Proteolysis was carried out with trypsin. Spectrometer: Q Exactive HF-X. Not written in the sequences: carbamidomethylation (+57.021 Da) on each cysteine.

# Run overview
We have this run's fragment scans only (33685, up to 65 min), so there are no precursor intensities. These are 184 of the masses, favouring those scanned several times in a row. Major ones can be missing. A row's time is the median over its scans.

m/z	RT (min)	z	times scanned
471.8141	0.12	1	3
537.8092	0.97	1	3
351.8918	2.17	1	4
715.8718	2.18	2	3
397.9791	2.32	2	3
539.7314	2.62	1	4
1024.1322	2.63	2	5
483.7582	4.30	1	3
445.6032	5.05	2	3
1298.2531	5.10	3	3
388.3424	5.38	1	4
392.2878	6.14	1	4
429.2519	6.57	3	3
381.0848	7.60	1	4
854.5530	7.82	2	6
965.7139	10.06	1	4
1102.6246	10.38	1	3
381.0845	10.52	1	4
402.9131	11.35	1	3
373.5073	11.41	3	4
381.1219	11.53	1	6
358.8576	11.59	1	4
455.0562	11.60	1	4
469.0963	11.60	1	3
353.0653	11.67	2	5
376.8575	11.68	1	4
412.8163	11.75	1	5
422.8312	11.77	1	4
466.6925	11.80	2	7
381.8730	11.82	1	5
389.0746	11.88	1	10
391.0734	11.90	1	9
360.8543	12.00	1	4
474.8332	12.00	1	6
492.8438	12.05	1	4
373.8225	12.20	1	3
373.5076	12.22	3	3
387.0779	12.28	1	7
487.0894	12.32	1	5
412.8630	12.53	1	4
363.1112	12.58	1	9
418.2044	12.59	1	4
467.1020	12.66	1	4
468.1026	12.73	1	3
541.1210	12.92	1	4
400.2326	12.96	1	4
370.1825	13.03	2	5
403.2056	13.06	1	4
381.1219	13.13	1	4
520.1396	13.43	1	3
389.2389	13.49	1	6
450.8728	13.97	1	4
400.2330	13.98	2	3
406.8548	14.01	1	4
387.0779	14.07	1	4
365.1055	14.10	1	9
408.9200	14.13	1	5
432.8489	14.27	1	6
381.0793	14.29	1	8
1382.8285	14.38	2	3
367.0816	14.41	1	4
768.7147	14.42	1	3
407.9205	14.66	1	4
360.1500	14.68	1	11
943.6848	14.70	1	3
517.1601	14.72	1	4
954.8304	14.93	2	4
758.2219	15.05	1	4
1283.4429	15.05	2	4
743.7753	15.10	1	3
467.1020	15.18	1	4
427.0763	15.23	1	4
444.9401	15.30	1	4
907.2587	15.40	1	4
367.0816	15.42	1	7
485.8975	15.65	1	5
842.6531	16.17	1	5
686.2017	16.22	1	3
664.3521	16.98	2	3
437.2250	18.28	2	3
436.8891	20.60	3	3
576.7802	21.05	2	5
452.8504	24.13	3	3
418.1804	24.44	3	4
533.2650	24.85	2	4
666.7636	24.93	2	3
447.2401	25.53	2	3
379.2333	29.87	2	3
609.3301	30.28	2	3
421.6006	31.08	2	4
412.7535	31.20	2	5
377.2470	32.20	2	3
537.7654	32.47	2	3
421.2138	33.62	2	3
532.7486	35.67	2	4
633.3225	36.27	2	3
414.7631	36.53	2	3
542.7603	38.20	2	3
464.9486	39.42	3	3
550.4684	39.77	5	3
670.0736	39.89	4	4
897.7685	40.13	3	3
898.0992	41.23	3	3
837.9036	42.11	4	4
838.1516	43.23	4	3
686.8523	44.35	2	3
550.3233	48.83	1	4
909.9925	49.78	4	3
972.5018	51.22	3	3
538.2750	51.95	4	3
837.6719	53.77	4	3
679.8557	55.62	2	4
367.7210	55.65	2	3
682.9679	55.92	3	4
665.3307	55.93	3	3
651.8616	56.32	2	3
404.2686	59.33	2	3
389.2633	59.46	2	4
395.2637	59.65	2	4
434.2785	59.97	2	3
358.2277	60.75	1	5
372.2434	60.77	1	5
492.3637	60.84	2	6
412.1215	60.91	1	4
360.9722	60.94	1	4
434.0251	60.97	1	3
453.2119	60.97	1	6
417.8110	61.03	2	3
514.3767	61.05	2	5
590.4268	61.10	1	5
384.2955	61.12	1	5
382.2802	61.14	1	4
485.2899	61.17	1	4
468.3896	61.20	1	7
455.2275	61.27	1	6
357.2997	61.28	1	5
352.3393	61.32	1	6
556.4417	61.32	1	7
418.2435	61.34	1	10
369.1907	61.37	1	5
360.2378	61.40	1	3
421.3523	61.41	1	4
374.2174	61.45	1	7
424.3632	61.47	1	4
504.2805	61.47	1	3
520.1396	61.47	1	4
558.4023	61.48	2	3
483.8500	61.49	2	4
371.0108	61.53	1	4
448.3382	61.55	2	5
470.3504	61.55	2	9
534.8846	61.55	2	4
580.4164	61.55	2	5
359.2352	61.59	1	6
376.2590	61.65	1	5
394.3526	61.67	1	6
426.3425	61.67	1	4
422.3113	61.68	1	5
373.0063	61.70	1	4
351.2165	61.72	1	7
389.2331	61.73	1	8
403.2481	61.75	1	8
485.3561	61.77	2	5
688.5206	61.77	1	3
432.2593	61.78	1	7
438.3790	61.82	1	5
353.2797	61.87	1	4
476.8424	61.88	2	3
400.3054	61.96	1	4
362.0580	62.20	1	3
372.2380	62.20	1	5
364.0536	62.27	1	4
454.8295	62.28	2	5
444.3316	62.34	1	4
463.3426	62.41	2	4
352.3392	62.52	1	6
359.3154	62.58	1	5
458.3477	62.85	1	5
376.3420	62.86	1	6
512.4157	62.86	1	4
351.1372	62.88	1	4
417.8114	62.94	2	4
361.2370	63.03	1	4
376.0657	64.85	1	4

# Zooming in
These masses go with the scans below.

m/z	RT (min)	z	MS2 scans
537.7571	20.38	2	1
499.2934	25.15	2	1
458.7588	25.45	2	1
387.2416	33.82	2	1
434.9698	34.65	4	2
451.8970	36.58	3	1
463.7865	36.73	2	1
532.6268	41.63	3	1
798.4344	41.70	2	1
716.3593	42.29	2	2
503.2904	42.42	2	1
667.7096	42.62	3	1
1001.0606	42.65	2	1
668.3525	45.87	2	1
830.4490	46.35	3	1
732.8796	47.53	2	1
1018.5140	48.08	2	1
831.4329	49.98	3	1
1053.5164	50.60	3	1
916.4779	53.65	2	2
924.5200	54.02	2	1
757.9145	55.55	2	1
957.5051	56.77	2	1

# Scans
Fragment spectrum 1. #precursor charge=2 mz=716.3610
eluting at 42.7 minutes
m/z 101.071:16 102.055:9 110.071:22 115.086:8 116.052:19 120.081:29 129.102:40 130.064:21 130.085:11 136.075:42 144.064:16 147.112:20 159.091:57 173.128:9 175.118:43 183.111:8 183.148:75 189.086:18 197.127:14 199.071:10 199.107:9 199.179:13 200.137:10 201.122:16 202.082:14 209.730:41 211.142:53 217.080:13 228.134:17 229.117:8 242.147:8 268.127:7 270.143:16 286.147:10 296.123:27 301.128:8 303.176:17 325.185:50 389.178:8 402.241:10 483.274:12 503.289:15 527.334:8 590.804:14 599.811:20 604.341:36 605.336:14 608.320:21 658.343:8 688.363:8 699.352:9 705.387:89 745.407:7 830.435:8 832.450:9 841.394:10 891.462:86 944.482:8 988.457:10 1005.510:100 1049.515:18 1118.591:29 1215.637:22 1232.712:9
Matches:
* DTPLNWTTTVQR (90%)
Labelled peaks: 175.118 (y1), 303.176 (y2), 402.241 (y3), 503.289 (y4), 604.341 (y5), 705.387 (y6), 891.462 (y7), 1005.510 (y8), 1118.591 (y9), 1215.637 (y10), 608.320 (y10(2+)), 217.080 (b2), 286.147 (y2-17), 688.363 (y6-17), 599.811 (y10-17(2+)), 199.071 (b2-18), 296.123 (b3-18), 189.086 (a2), 173.128 (int TV-28), 183.111 (int TV-18), 183.148 (int PL-28), 199.107 (int TP), 200.137 (int LN-28), 201.122 (int TV), 211.142 (int PL), 228.134 (int LN), 301.128 (int NW), 325.185 (int PLN), 389.178 (int WTT), 101.071 (imm Q), 159.091 (imm W)

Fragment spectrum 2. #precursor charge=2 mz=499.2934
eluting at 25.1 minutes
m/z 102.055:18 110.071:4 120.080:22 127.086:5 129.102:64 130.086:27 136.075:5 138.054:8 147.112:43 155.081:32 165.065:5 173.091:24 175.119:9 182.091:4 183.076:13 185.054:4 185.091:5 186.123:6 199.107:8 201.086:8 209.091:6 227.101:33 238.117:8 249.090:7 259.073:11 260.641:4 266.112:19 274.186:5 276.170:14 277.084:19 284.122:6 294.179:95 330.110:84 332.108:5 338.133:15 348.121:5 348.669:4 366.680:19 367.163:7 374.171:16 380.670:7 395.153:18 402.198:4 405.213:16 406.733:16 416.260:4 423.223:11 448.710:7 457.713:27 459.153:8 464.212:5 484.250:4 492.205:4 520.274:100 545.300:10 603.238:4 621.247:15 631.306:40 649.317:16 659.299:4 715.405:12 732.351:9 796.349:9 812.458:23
Matches:
* GKPGIEALGR (90%)
Labelled peaks: 175.119 (y1), 416.260 (y4), 545.300 (y5), 715.405 (y7), 812.458 (y8), 406.733 (y8(2+)), 186.123 (b2), 102.055 (imm E)

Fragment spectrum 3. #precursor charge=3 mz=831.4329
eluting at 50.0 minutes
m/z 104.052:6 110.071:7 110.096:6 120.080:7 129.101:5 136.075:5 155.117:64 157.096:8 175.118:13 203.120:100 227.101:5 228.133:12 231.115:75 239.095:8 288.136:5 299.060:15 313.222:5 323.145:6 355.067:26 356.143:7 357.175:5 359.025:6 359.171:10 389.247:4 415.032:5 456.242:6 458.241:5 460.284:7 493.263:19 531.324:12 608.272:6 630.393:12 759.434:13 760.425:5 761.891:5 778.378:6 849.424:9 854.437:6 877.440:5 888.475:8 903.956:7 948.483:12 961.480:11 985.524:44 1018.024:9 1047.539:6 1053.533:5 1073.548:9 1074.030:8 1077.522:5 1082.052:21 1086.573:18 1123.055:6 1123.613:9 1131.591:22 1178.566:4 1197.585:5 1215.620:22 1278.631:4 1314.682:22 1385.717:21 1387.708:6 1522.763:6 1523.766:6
Matches:
* VMVGAIDVANHAVETPEEVAATLR (99%)
Labelled peaks: 175.118 (y1), 389.247 (y3), 460.284 (y4), 531.324 (y5), 630.393 (y6), 759.434 (y7), 888.475 (y8), 985.524 (y9), 493.263 (y9(2+)), 1086.573 (y10), 1215.620 (y11), 1314.682 (y12), 1385.717 (y13), 1522.763 (y14), 761.891 (y14(2+)), 854.437 (y16(2+)), 903.956 (y17(2+)), 961.480 (y18(2+)), 1018.024 (y19(2+)), 1053.533 (y20(2+)), 1082.052 (y21(2+)), 1131.591 (y22(2+)), 231.115 (b2), 458.241 (b5), 1197.585 (y11-18), 1073.548 (y21-17(2+)), 1123.055 (y22-17(2+)), 203.120 (a2), 129.101 (int VG-28), 157.096 (int VG), 227.101 (int PE), 228.133 (int VGA), 288.136 (int MVG), 323.145 (int ANH), 356.143 (int PEE), 357.175 (int GAID), 359.171 (int MVGA), 104.052 (imm M), 110.071 (imm H), 1523.766 (y14 13C)

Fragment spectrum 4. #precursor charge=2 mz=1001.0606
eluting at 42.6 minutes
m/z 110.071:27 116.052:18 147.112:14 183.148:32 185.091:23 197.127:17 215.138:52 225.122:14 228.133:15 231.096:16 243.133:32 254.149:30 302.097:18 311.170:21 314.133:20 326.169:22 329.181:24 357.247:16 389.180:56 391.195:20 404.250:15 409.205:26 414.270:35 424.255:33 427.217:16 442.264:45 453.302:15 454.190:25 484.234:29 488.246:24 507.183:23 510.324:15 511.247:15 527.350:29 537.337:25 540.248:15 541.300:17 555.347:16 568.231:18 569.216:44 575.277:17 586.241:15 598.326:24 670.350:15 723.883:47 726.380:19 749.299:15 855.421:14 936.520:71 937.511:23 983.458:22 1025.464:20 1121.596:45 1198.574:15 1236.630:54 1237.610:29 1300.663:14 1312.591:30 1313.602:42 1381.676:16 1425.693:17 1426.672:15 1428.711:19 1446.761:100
Matches:
* LTGLGLPIDGQPLQGHSGIK (99%)
Labelled peaks: 147.112 (y1), 404.250 (y4), 541.300 (y5), 598.326 (y6), 726.380 (y7), 936.520 (y9), 1121.596 (y11), 1236.630 (y12), 1446.761 (y14), 723.883 (y14(2+)), 215.138 (b2), 442.264 (b5), 555.347 (b6), 197.127 (b2-18), 254.149 (b3-18), 424.255 (b5-18), 537.337 (b6-18), 414.270 (a5), 527.350 (a6), 228.133 (int GLG), 326.169 (int PID), 329.181 (int TGLG), 511.247 (int PIDGQ), 110.071 (imm H)

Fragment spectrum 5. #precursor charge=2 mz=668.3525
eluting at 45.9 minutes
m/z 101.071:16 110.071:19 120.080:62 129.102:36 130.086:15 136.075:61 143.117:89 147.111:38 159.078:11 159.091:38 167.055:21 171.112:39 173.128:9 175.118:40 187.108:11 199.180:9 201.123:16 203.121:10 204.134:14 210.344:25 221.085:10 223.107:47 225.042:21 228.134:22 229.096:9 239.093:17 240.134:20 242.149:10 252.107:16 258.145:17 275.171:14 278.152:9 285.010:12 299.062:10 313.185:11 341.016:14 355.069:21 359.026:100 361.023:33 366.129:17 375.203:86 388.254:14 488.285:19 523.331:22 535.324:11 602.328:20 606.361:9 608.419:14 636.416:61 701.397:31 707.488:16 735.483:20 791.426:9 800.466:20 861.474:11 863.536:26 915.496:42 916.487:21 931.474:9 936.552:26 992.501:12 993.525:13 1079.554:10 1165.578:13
Matches:
* GLSYDVVNLPMK (99%)
Labelled peaks: 147.111 (y1), 278.152 (y2), 375.203 (y3), 488.285 (y4), 602.328 (y5), 701.397 (y6), 800.466 (y7), 915.496 (y8), 1165.578 (y10), 171.112 (b2), 258.145 (b3), 129.102 (y1-18), 130.086 (y1-17), 240.134 (b3-18), 143.117 (a2), 313.185 (int VVN), 366.129 (int SYD), 136.075 (imm Y)

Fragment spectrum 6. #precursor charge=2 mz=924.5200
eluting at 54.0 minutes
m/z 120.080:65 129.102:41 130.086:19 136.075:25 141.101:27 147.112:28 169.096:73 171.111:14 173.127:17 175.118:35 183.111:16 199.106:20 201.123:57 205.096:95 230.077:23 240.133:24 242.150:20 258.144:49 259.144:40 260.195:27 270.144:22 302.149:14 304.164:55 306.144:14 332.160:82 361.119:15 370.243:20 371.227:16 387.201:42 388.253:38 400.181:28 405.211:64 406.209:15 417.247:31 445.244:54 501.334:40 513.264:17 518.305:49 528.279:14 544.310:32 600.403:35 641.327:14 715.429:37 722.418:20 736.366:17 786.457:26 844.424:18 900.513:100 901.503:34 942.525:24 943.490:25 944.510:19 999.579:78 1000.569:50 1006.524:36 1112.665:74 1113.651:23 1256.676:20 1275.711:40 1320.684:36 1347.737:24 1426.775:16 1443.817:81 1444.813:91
Matches:
* FGVTPAYLVNADVIQIK (99%)
Labelled peaks: 147.112 (y1), 260.195 (y2), 388.253 (y3), 501.334 (y4), 600.403 (y5), 715.429 (y6), 786.457 (y7), 900.513 (y8), 999.579 (y9), 1112.665 (y10), 1275.711 (y11), 1443.817 (y13), 722.418 (y13(2+)), 205.096 (b2), 304.164 (b3), 405.211 (b4), 736.366 (b7), 129.102 (y1-18), 130.086 (y1-17), 370.243 (y3-18), 371.227 (y3-17), 1426.775 (y13-17), 387.201 (b4-18), 141.101 (int PA-28), 169.096 (int PA), 171.111 (int TP-28), 173.127 (int VT-28), 183.111 (int VT-18), 199.106 (int TP), 201.123 (int VT), 240.133 (int GVT-18), 242.150 (int IQ), 258.144 (int GVT), 270.144 (int TPA), 332.160 (int PAY), 400.181 (int VNAD), 445.244 (int PAYL), 544.310 (int PAYLV), 120.080 (imm F), 136.075 (imm Y), 1444.813 (y13 13C)

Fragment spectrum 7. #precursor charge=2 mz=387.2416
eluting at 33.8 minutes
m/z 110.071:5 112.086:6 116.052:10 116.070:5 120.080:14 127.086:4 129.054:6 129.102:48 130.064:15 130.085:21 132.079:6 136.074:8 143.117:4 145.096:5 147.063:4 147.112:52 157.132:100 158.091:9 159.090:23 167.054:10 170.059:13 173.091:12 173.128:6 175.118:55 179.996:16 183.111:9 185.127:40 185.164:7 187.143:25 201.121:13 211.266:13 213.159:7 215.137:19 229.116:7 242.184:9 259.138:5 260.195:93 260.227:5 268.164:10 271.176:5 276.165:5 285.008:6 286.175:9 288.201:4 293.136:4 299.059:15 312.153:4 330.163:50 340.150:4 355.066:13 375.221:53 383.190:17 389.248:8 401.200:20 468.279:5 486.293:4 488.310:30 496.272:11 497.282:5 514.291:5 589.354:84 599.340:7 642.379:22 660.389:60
Matches:
* LATIDLK (80%)
* LATLDLK (20%)
Labelled peaks (best match): 147.112 (y1), 260.195 (y2), 375.221 (y3), 488.310 (y4), 589.354 (y5), 660.389 (y6), 185.127 (b2), 286.175 (b3), 514.291 (b5), 129.102 (y1-18), 130.085 (y1-17), 242.184 (y2-18), 642.379 (y6-18), 268.164 (b3-18), 496.272 (b5-18), 157.132 (a2), 486.293 (a5), 145.096 (int AT-28), 173.091 (int AT), 187.143 (int TI-28), 201.121 (int ID-28), 215.137 (int TI), 229.116 (int ID), 312.153 (int TID-18), 330.163 (int TID), 401.200 (int ATID)

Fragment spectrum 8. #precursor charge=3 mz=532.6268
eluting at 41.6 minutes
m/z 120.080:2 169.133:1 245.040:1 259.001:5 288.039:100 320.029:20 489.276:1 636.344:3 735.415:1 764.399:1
Matches:
* GGTQHLGLPVFNTVR (90%)
Labelled peaks: 489.276 (y4), 636.344 (y5), 735.415 (y6), 764.399 (b8), 120.080 (imm F)

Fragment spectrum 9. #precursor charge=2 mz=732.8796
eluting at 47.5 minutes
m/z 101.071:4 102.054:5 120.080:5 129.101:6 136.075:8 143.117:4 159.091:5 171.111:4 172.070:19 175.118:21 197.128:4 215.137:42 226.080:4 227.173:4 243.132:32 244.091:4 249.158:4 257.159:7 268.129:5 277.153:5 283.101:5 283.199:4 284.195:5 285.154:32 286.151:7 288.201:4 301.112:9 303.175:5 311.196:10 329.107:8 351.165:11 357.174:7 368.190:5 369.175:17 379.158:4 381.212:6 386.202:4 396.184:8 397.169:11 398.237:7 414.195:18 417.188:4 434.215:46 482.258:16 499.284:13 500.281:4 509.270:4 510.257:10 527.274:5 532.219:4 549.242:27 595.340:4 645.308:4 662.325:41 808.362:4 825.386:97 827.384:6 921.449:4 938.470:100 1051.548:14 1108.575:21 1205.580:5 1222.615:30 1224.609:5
Matches:
* LENGLLYIDMQR (99%)
Labelled peaks: 175.118 (y1), 303.175 (y2), 434.215 (y3), 549.242 (y4), 662.325 (y5), 825.386 (y6), 938.470 (y7), 1051.548 (y8), 1108.575 (y9), 1222.615 (y10), 243.132 (b2), 357.174 (b3), 414.195 (b4), 527.274 (b5), 286.151 (y2-17), 417.188 (y3-17), 532.219 (y4-17), 808.362 (y6-17), 921.449 (y7-17), 1205.580 (y10-17), 396.184 (b4-18), 397.169 (b4-17), 509.270 (b5-18), 510.257 (b5-17), 215.137 (a2), 386.202 (a4), 499.284 (a5), 143.117 (int GL-28), 171.111 (int GL), 172.070 (int NG), 226.080 (int EN-18), 227.173 (int LL), 244.091 (int EN), 249.158 (int LY-28), 277.153 (int LY), 283.101 (int ENG-18), 284.195 (int GLL), 285.154 (int NGL), 301.112 (int ENG), 398.237 (int NGLL), 101.071 (imm Q), 102.054 (imm E), 136.075 (imm Y)

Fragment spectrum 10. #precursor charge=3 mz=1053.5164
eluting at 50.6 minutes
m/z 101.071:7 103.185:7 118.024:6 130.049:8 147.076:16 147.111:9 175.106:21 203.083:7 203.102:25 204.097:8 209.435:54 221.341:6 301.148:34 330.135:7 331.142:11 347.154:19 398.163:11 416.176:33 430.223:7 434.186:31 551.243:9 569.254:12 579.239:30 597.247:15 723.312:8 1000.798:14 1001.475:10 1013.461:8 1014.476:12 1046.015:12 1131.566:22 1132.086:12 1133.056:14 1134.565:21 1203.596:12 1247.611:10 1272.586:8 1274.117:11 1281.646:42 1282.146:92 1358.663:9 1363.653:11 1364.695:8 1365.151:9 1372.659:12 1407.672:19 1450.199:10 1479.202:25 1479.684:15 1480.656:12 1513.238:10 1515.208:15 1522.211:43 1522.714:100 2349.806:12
Matches: unassigned

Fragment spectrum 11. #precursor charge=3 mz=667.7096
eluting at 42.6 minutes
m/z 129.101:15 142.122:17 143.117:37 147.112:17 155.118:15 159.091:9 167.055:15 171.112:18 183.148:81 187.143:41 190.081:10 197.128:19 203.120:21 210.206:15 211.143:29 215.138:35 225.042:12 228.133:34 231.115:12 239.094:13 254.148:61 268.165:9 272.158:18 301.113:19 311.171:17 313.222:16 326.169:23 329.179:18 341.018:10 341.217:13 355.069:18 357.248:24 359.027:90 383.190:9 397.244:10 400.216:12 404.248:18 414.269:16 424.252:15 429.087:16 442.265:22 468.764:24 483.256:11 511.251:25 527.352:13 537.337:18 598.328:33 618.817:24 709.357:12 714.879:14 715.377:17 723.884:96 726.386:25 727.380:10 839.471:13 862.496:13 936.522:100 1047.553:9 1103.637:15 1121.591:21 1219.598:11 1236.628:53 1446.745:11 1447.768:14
The same neutral mass as scan 4, at another charge and at about the same time. Shared peaks include that scan's y1, y4, y6, y7, y9, y11, y12 and y14(2+).
Matches:
* LTGLGLPIDGQPLQGHSGIK (99%)
Labelled peaks: 147.112 (y1), 404.248 (y4), 598.328 (y6), 726.386 (y7), 839.471 (y8), 936.522 (y9), 468.764 (y9(2+)), 1121.591 (y11), 1236.628 (y12), 618.817 (y12(2+)), 723.884 (y14(2+)), 215.138 (b2), 272.158 (b3), 442.265 (b5), 129.101 (y1-18), 709.357 (y7-17), 1047.553 (y10-17), 1219.598 (y12-17), 714.879 (y14-18(2+)), 715.377 (y14-17(2+)), 197.128 (b2-18), 254.148 (b3-18), 424.252 (b5-18), 537.337 (b6-18), 862.496 (b9-18), 187.143 (a2), 414.269 (a5), 143.117 (int GL-28), 171.112 (int GL), 183.148 (int LP-28), 211.143 (int LP), 228.133 (int GLG), 268.165 (int GLP), 301.113 (int DGQ), 326.169 (int PID), 329.179 (int TGLG), 341.217 (int GLGL), 383.190 (int PIDG), 511.251 (int PIDGQ)

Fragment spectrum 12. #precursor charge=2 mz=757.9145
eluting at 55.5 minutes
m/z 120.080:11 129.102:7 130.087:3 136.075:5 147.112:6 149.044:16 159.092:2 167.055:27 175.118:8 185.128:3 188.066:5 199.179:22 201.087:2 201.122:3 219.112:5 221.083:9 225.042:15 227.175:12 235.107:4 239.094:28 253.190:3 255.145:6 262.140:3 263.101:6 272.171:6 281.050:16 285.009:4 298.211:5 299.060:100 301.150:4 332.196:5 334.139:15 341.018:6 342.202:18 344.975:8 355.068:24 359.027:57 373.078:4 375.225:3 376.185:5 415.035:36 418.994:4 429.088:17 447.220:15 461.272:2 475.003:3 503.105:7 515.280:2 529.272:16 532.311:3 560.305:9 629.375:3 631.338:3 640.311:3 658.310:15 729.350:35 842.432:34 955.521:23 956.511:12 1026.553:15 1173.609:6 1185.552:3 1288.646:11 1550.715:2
Matches:
* LLDFALLAEGEAPR (99%)
Labelled peaks: 175.118 (y1), 272.171 (y2), 529.272 (y5), 658.310 (y6), 729.350 (y7), 842.432 (y8), 955.521 (y9), 1026.553 (y10), 1288.646 (y12), 227.175 (b2), 342.202 (b3), 560.305 (b5), 255.145 (y2-17), 199.179 (a2), 532.311 (a5), 298.211 (int ALL), 332.196 (int FAL), 334.139 (int DFA), 376.185 (int LDF), 447.220 (int LDFA), 120.080 (imm F)

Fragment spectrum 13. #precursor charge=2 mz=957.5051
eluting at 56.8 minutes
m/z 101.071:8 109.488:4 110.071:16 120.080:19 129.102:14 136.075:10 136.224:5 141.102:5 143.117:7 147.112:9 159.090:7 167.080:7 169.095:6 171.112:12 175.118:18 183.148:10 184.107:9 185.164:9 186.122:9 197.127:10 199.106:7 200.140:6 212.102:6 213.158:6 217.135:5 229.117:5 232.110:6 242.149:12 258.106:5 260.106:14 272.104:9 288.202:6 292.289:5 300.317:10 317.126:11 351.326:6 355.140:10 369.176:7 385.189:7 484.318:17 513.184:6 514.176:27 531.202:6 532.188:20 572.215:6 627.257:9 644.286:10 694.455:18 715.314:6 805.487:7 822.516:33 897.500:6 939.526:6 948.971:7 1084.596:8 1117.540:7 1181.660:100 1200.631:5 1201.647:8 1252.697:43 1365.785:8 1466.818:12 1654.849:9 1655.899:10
Matches:
* QMGMTLAPFDQPLPVLR (99%)
Labelled peaks: 175.118 (y1), 288.202 (y2), 484.318 (y4), 694.455 (y6), 822.516 (y7), 1084.596 (y9), 1181.660 (y10), 1252.697 (y11), 1365.785 (y12), 1466.818 (y13), 260.106 (b2), 317.126 (b3), 805.487 (y7-17), 531.202 (b5-18), 532.188 (b5-17), 644.286 (b6-18), 715.314 (b7-18), 101.071 (a1), 232.110 (a2), 948.971 (prec-17(2+)), 141.102 (int AP-28), 169.095 (int AP), 185.164 (int VL-28), 197.127 (int PV), 213.158 (int VL), 120.080 (imm F)

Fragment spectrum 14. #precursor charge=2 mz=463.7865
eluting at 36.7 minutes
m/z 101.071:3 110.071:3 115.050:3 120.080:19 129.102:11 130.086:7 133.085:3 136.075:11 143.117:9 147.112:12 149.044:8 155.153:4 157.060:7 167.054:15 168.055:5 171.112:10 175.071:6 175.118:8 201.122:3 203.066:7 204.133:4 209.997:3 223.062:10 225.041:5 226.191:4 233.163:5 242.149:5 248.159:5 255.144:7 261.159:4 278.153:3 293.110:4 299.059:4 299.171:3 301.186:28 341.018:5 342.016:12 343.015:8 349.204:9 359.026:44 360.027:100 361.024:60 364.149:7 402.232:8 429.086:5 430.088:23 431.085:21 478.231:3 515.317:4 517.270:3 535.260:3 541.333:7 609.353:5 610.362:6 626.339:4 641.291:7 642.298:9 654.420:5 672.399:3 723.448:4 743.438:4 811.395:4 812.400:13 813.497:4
Matches:
* LGLQLTPGK (99%)
Labelled peaks: 147.112 (y1), 204.133 (y2), 301.186 (y3), 402.232 (y4), 515.317 (y5), 171.112 (b2), 129.102 (y1-18), 130.086 (y1-17), 609.353 (b6-17), 143.117 (a2), 101.071 (imm Q)

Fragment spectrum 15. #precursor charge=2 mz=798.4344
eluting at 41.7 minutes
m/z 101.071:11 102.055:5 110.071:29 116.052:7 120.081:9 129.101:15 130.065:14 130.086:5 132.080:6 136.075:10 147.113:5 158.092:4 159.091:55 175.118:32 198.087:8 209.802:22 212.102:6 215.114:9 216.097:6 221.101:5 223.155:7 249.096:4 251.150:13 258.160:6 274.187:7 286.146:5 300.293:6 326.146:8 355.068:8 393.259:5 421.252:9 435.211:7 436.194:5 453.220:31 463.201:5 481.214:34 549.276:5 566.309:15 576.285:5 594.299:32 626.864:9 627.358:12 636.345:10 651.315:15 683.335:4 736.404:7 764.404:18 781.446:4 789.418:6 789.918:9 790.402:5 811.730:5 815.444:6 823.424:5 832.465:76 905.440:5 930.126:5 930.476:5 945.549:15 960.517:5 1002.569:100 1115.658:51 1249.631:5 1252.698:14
Matches:
* GGTQHLGLPVFNTVR (99%)
Labelled peaks: 175.118 (y1), 274.187 (y2), 636.345 (y5), 832.465 (y7), 945.549 (y8), 1002.569 (y9), 1115.658 (y10), 626.864 (y11(2+)), 216.097 (b3), 481.214 (b5), 594.299 (b6), 651.315 (b7), 764.404 (b8), 960.517 (b10), 158.092 (y1-17), 815.444 (y7-17), 198.087 (b3-18), 326.146 (b4-18), 463.201 (b5-18), 576.285 (b6-18), 453.220 (a5), 736.404 (a8), 789.918 (prec-17(2+)), 223.155 (int HL-28), 251.150 (int HL), 421.252 (int HLGL), 101.071 (imm Q), 110.071 (imm H), 120.081 (imm F)

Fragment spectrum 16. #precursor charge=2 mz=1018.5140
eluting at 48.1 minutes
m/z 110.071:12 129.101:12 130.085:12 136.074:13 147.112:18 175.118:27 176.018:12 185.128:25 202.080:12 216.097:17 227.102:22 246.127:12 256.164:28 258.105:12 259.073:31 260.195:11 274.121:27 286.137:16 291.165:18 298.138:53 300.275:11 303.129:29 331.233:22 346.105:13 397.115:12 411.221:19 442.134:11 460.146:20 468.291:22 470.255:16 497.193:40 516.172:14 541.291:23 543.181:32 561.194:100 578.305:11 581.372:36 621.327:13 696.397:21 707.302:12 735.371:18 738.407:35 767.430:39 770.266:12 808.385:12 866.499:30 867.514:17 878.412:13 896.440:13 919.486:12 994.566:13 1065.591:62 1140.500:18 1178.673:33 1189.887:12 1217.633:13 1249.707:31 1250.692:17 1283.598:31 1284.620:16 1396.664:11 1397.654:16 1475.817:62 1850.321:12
Matches:
* (pyro)-QM(ox)SNTPEALAQVADLHALK (99%)
Labelled peaks: 147.112 (y1), 260.195 (y2), 331.233 (y3), 468.291 (y4), 581.372 (y5), 696.397 (y6), 767.430 (y7), 866.499 (y8), 994.566 (y9), 1065.591 (y10), 1178.673 (y11), 1249.707 (y12), 1475.817 (y14), 738.407 (y14(2+)), 259.073 (b2), 346.105 (b3), 460.146 (b4), 561.194 (b5), 129.101 (y1-18), 130.085 (y1-17), 442.134 (b4-18), 497.193 (b5-64), 543.181 (b5-18), 770.266 (b7-17), 185.128 (int AL), 202.080 (int SN), 216.097 (int NT), 227.102 (int PE), 256.164 (int ALA), 286.137 (int VAD), 298.138 (int PEA), 303.129 (int SNT), 411.221 (int PEAL), 110.071 (imm H)

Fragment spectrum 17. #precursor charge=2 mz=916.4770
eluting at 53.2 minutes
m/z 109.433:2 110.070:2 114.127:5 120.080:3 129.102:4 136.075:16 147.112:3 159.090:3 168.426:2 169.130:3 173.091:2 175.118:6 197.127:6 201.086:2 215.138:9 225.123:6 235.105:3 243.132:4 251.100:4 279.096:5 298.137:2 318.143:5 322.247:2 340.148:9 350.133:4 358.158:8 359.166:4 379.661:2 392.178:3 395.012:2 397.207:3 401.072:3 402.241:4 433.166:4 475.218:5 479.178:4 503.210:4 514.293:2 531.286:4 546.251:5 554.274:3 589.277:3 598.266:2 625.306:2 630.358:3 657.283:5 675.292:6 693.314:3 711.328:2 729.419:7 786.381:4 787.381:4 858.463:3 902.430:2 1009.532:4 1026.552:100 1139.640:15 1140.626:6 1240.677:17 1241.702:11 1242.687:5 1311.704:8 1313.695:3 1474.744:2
Matches:
* ELDYATLPAEVVEQVR (99%)
Labelled peaks: 175.118 (y1), 402.241 (y3), 531.286 (y4), 630.358 (y5), 729.419 (y6), 858.463 (y7), 1026.552 (y9), 1139.640 (y10), 1240.677 (y11), 1311.704 (y12), 243.132 (b2), 358.158 (b3), 1009.532 (y9-17), 225.123 (b2-18), 340.148 (b3-18), 503.210 (b4-18), 675.292 (b6-18), 215.138 (a2), 173.091 (int AT), 201.086 (int AE), 235.105 (int YA), 251.100 (int DY-28), 279.096 (int DY), 298.137 (int PAE), 350.133 (int DYA), 392.178 (int LDY), 397.207 (int PAEV), 136.075 (imm Y)

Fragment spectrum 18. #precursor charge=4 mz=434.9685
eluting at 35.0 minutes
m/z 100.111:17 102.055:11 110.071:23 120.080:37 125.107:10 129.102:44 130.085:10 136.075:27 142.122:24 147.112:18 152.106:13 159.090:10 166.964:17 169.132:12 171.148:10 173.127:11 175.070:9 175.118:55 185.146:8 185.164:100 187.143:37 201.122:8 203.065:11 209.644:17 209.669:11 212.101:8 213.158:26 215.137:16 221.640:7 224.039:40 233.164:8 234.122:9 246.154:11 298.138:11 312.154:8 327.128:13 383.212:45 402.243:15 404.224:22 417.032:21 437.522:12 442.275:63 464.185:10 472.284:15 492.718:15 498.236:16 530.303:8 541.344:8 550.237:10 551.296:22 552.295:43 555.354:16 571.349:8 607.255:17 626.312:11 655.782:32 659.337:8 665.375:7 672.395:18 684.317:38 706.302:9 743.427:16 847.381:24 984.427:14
Matches:
* LVLTPNDHYWDHAR (99%)
Labelled peaks: 175.118 (y1), 246.154 (y2), 383.212 (y3), 498.236 (y4), 684.317 (y5), 847.381 (y6), 984.427 (y7), 492.718 (y7(2+)), 550.237 (y8(2+)), 607.255 (y9(2+)), 655.782 (y10(2+)), 437.522 (y10(3+)), 706.302 (y11(2+)), 213.158 (b2), 185.164 (a2), 327.128 (int PND), 464.185 (int PNDH), 110.071 (imm H), 136.075 (imm Y), 159.090 (imm W)

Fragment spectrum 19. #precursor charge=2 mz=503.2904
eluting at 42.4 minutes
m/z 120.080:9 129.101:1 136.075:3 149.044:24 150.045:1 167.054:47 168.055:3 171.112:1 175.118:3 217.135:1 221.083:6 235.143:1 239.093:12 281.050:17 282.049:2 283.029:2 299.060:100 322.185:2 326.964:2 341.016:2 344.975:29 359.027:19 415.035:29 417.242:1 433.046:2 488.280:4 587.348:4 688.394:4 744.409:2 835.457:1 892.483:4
Matches:
* LGFTVAIER (90%)
Labelled peaks: 175.118 (y1), 417.242 (y3), 488.280 (y4), 587.348 (y5), 688.394 (y6), 835.457 (y7), 892.483 (y8), 171.112 (b2), 120.080 (imm F)

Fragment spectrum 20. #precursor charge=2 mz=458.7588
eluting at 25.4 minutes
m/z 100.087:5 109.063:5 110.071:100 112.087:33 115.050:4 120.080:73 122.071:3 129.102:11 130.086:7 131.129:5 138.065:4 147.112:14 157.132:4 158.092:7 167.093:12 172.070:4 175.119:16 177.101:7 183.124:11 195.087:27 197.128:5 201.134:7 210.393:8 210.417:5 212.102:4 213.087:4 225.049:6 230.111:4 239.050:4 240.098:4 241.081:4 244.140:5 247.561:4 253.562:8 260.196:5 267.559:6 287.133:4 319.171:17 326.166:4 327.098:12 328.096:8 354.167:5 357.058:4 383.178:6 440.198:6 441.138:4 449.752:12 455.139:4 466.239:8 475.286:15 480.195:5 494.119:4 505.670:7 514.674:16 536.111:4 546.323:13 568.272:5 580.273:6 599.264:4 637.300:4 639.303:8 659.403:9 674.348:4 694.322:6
Matches:
* QELASGALK (99%)
Labelled peaks: 147.112 (y1), 260.196 (y2), 475.286 (y5), 546.323 (y6), 659.403 (y7), 129.102 (y1-18), 130.086 (y1-17), 240.098 (b2-18), 241.081 (b2-17), 354.167 (b3-17), 568.272 (b6-18), 639.303 (b7-18), 230.111 (a2), 449.752 (prec-18(2+))

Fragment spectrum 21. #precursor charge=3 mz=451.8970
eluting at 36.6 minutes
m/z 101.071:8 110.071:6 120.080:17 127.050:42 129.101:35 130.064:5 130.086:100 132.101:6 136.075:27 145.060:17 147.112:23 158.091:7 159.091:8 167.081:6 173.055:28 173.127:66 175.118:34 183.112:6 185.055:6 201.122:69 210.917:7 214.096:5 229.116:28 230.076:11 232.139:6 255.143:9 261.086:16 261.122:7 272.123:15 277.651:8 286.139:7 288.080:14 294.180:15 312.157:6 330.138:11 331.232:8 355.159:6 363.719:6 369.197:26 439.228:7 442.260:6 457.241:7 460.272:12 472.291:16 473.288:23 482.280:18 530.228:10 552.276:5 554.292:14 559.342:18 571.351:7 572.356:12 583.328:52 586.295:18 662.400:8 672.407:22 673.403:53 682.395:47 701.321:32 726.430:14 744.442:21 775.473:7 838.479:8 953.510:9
Matches:
* GDDLDGVVTLGHR (99%)
Labelled peaks: 175.118 (y1), 369.197 (y3), 482.280 (y4), 583.328 (y5), 682.395 (y6), 838.479 (y8), 953.510 (y9), 173.055 (b2), 288.080 (b3), 158.091 (y1-17), 145.060 (a2), 272.123 (int DGV), 286.139 (int LDG), 110.071 (imm H)

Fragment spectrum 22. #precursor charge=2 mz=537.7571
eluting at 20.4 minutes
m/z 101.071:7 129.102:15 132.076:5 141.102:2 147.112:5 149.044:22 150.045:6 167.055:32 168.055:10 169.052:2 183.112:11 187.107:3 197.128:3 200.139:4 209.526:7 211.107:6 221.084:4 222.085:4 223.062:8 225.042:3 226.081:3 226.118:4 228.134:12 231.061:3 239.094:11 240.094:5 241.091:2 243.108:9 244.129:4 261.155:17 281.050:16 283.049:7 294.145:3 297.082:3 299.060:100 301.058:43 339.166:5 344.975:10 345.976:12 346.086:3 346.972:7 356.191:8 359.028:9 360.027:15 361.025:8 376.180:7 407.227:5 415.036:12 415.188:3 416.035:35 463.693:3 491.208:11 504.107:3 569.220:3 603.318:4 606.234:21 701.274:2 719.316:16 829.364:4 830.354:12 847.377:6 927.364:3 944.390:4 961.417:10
Matches:
* INQLDDDNK (99%)
Labelled peaks: 147.112 (y1), 261.155 (y2), 376.180 (y3), 491.208 (y4), 606.234 (y5), 719.316 (y6), 847.377 (y7), 961.417 (y8), 228.134 (b2), 356.191 (b3), 129.102 (y1-18), 244.129 (y2-17), 829.364 (y7-18), 830.354 (y7-17), 415.188 (y7-18(2+)), 944.390 (y8-17), 211.107 (b2-17), 339.166 (b3-17), 200.139 (a2), 346.086 (int DDD), 101.071 (imm Q)

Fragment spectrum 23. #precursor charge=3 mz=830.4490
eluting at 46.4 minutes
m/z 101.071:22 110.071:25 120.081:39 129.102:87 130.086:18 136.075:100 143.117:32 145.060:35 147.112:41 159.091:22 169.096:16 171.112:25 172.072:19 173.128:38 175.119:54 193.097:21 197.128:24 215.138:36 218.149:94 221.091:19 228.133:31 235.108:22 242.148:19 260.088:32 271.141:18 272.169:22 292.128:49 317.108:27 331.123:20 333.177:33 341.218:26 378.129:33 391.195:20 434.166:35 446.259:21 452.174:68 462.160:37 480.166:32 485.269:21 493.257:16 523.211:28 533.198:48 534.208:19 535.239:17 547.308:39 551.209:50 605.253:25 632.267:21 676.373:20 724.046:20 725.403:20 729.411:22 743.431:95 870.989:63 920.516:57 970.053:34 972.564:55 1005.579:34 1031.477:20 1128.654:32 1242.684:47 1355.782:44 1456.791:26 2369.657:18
Matches:
* SGDGYAVVGNLTLNGVTKPVTLDAK (99%)
Labelled peaks: 147.112 (y1), 218.149 (y2), 333.177 (y3), 446.259 (y4), 547.308 (y5), 743.431 (y7), 972.564 (y9), 1128.654 (y11), 1242.684 (y12), 1355.782 (y13), 870.989 (y17(2+)), 920.516 (y18(2+)), 970.053 (y19(2+)), 1005.579 (y20(2+)), 145.060 (b2), 260.088 (b3), 317.108 (b4), 480.166 (b5), 551.209 (b6), 129.102 (y1-18), 130.086 (y1-17), 462.160 (b5-18), 533.198 (b6-18), 632.267 (b7-18), 452.174 (a5), 523.211 (a6), 143.117 (int AV-28), 171.112 (int AV), 172.072 (int GN), 193.097 (int GY-28), 197.128 (int PV), 215.138 (int LT), 221.091 (int GY), 228.133 (int NL), 235.108 (int YA), 271.141 (int VGN), 292.128 (int GYA), 391.195 (int GYAV), 136.075 (imm Y)

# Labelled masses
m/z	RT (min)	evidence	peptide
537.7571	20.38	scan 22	INQLDDDNK
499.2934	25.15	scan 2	GKPGIEALGR
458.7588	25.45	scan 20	QELASGALK
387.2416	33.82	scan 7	LATIDLK (I or L uncertain)
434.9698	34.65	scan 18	LVLTPNDHYWDHAR
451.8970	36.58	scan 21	GDDLDGVVTLGHR
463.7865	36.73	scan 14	LGLQLTPGK
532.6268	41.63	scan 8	GGTQHLGLPVFNTVR
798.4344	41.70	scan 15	GGTQHLGLPVFNTVR
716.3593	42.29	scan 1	DTPLNWTTTVQR
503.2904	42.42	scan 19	LGFTVAIER
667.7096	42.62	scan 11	LTGLGLPIDGQPLQGHSGIK
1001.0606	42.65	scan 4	LTGLGLPIDGQPLQGHSGIK
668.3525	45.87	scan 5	GLSYDVVNLPMK
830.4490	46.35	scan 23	SGDGYAVVGNLTLNGVTKPVTLDAK
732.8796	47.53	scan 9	LENGLLYIDMQR
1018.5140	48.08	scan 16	(pyro)-QM(ox)SNTPEALAQVADLHALK
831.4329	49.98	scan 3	VMVGAIDVANHAVETPEEVAATLR
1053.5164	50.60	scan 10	unlabelled
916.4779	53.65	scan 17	ELDYATLPAEVVEQVR
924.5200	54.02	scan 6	FGVTPAYLVNADVIQIK
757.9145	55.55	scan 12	LLDFALLAEGEAPR
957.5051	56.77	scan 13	QMGMTLAPFDQPLPVLR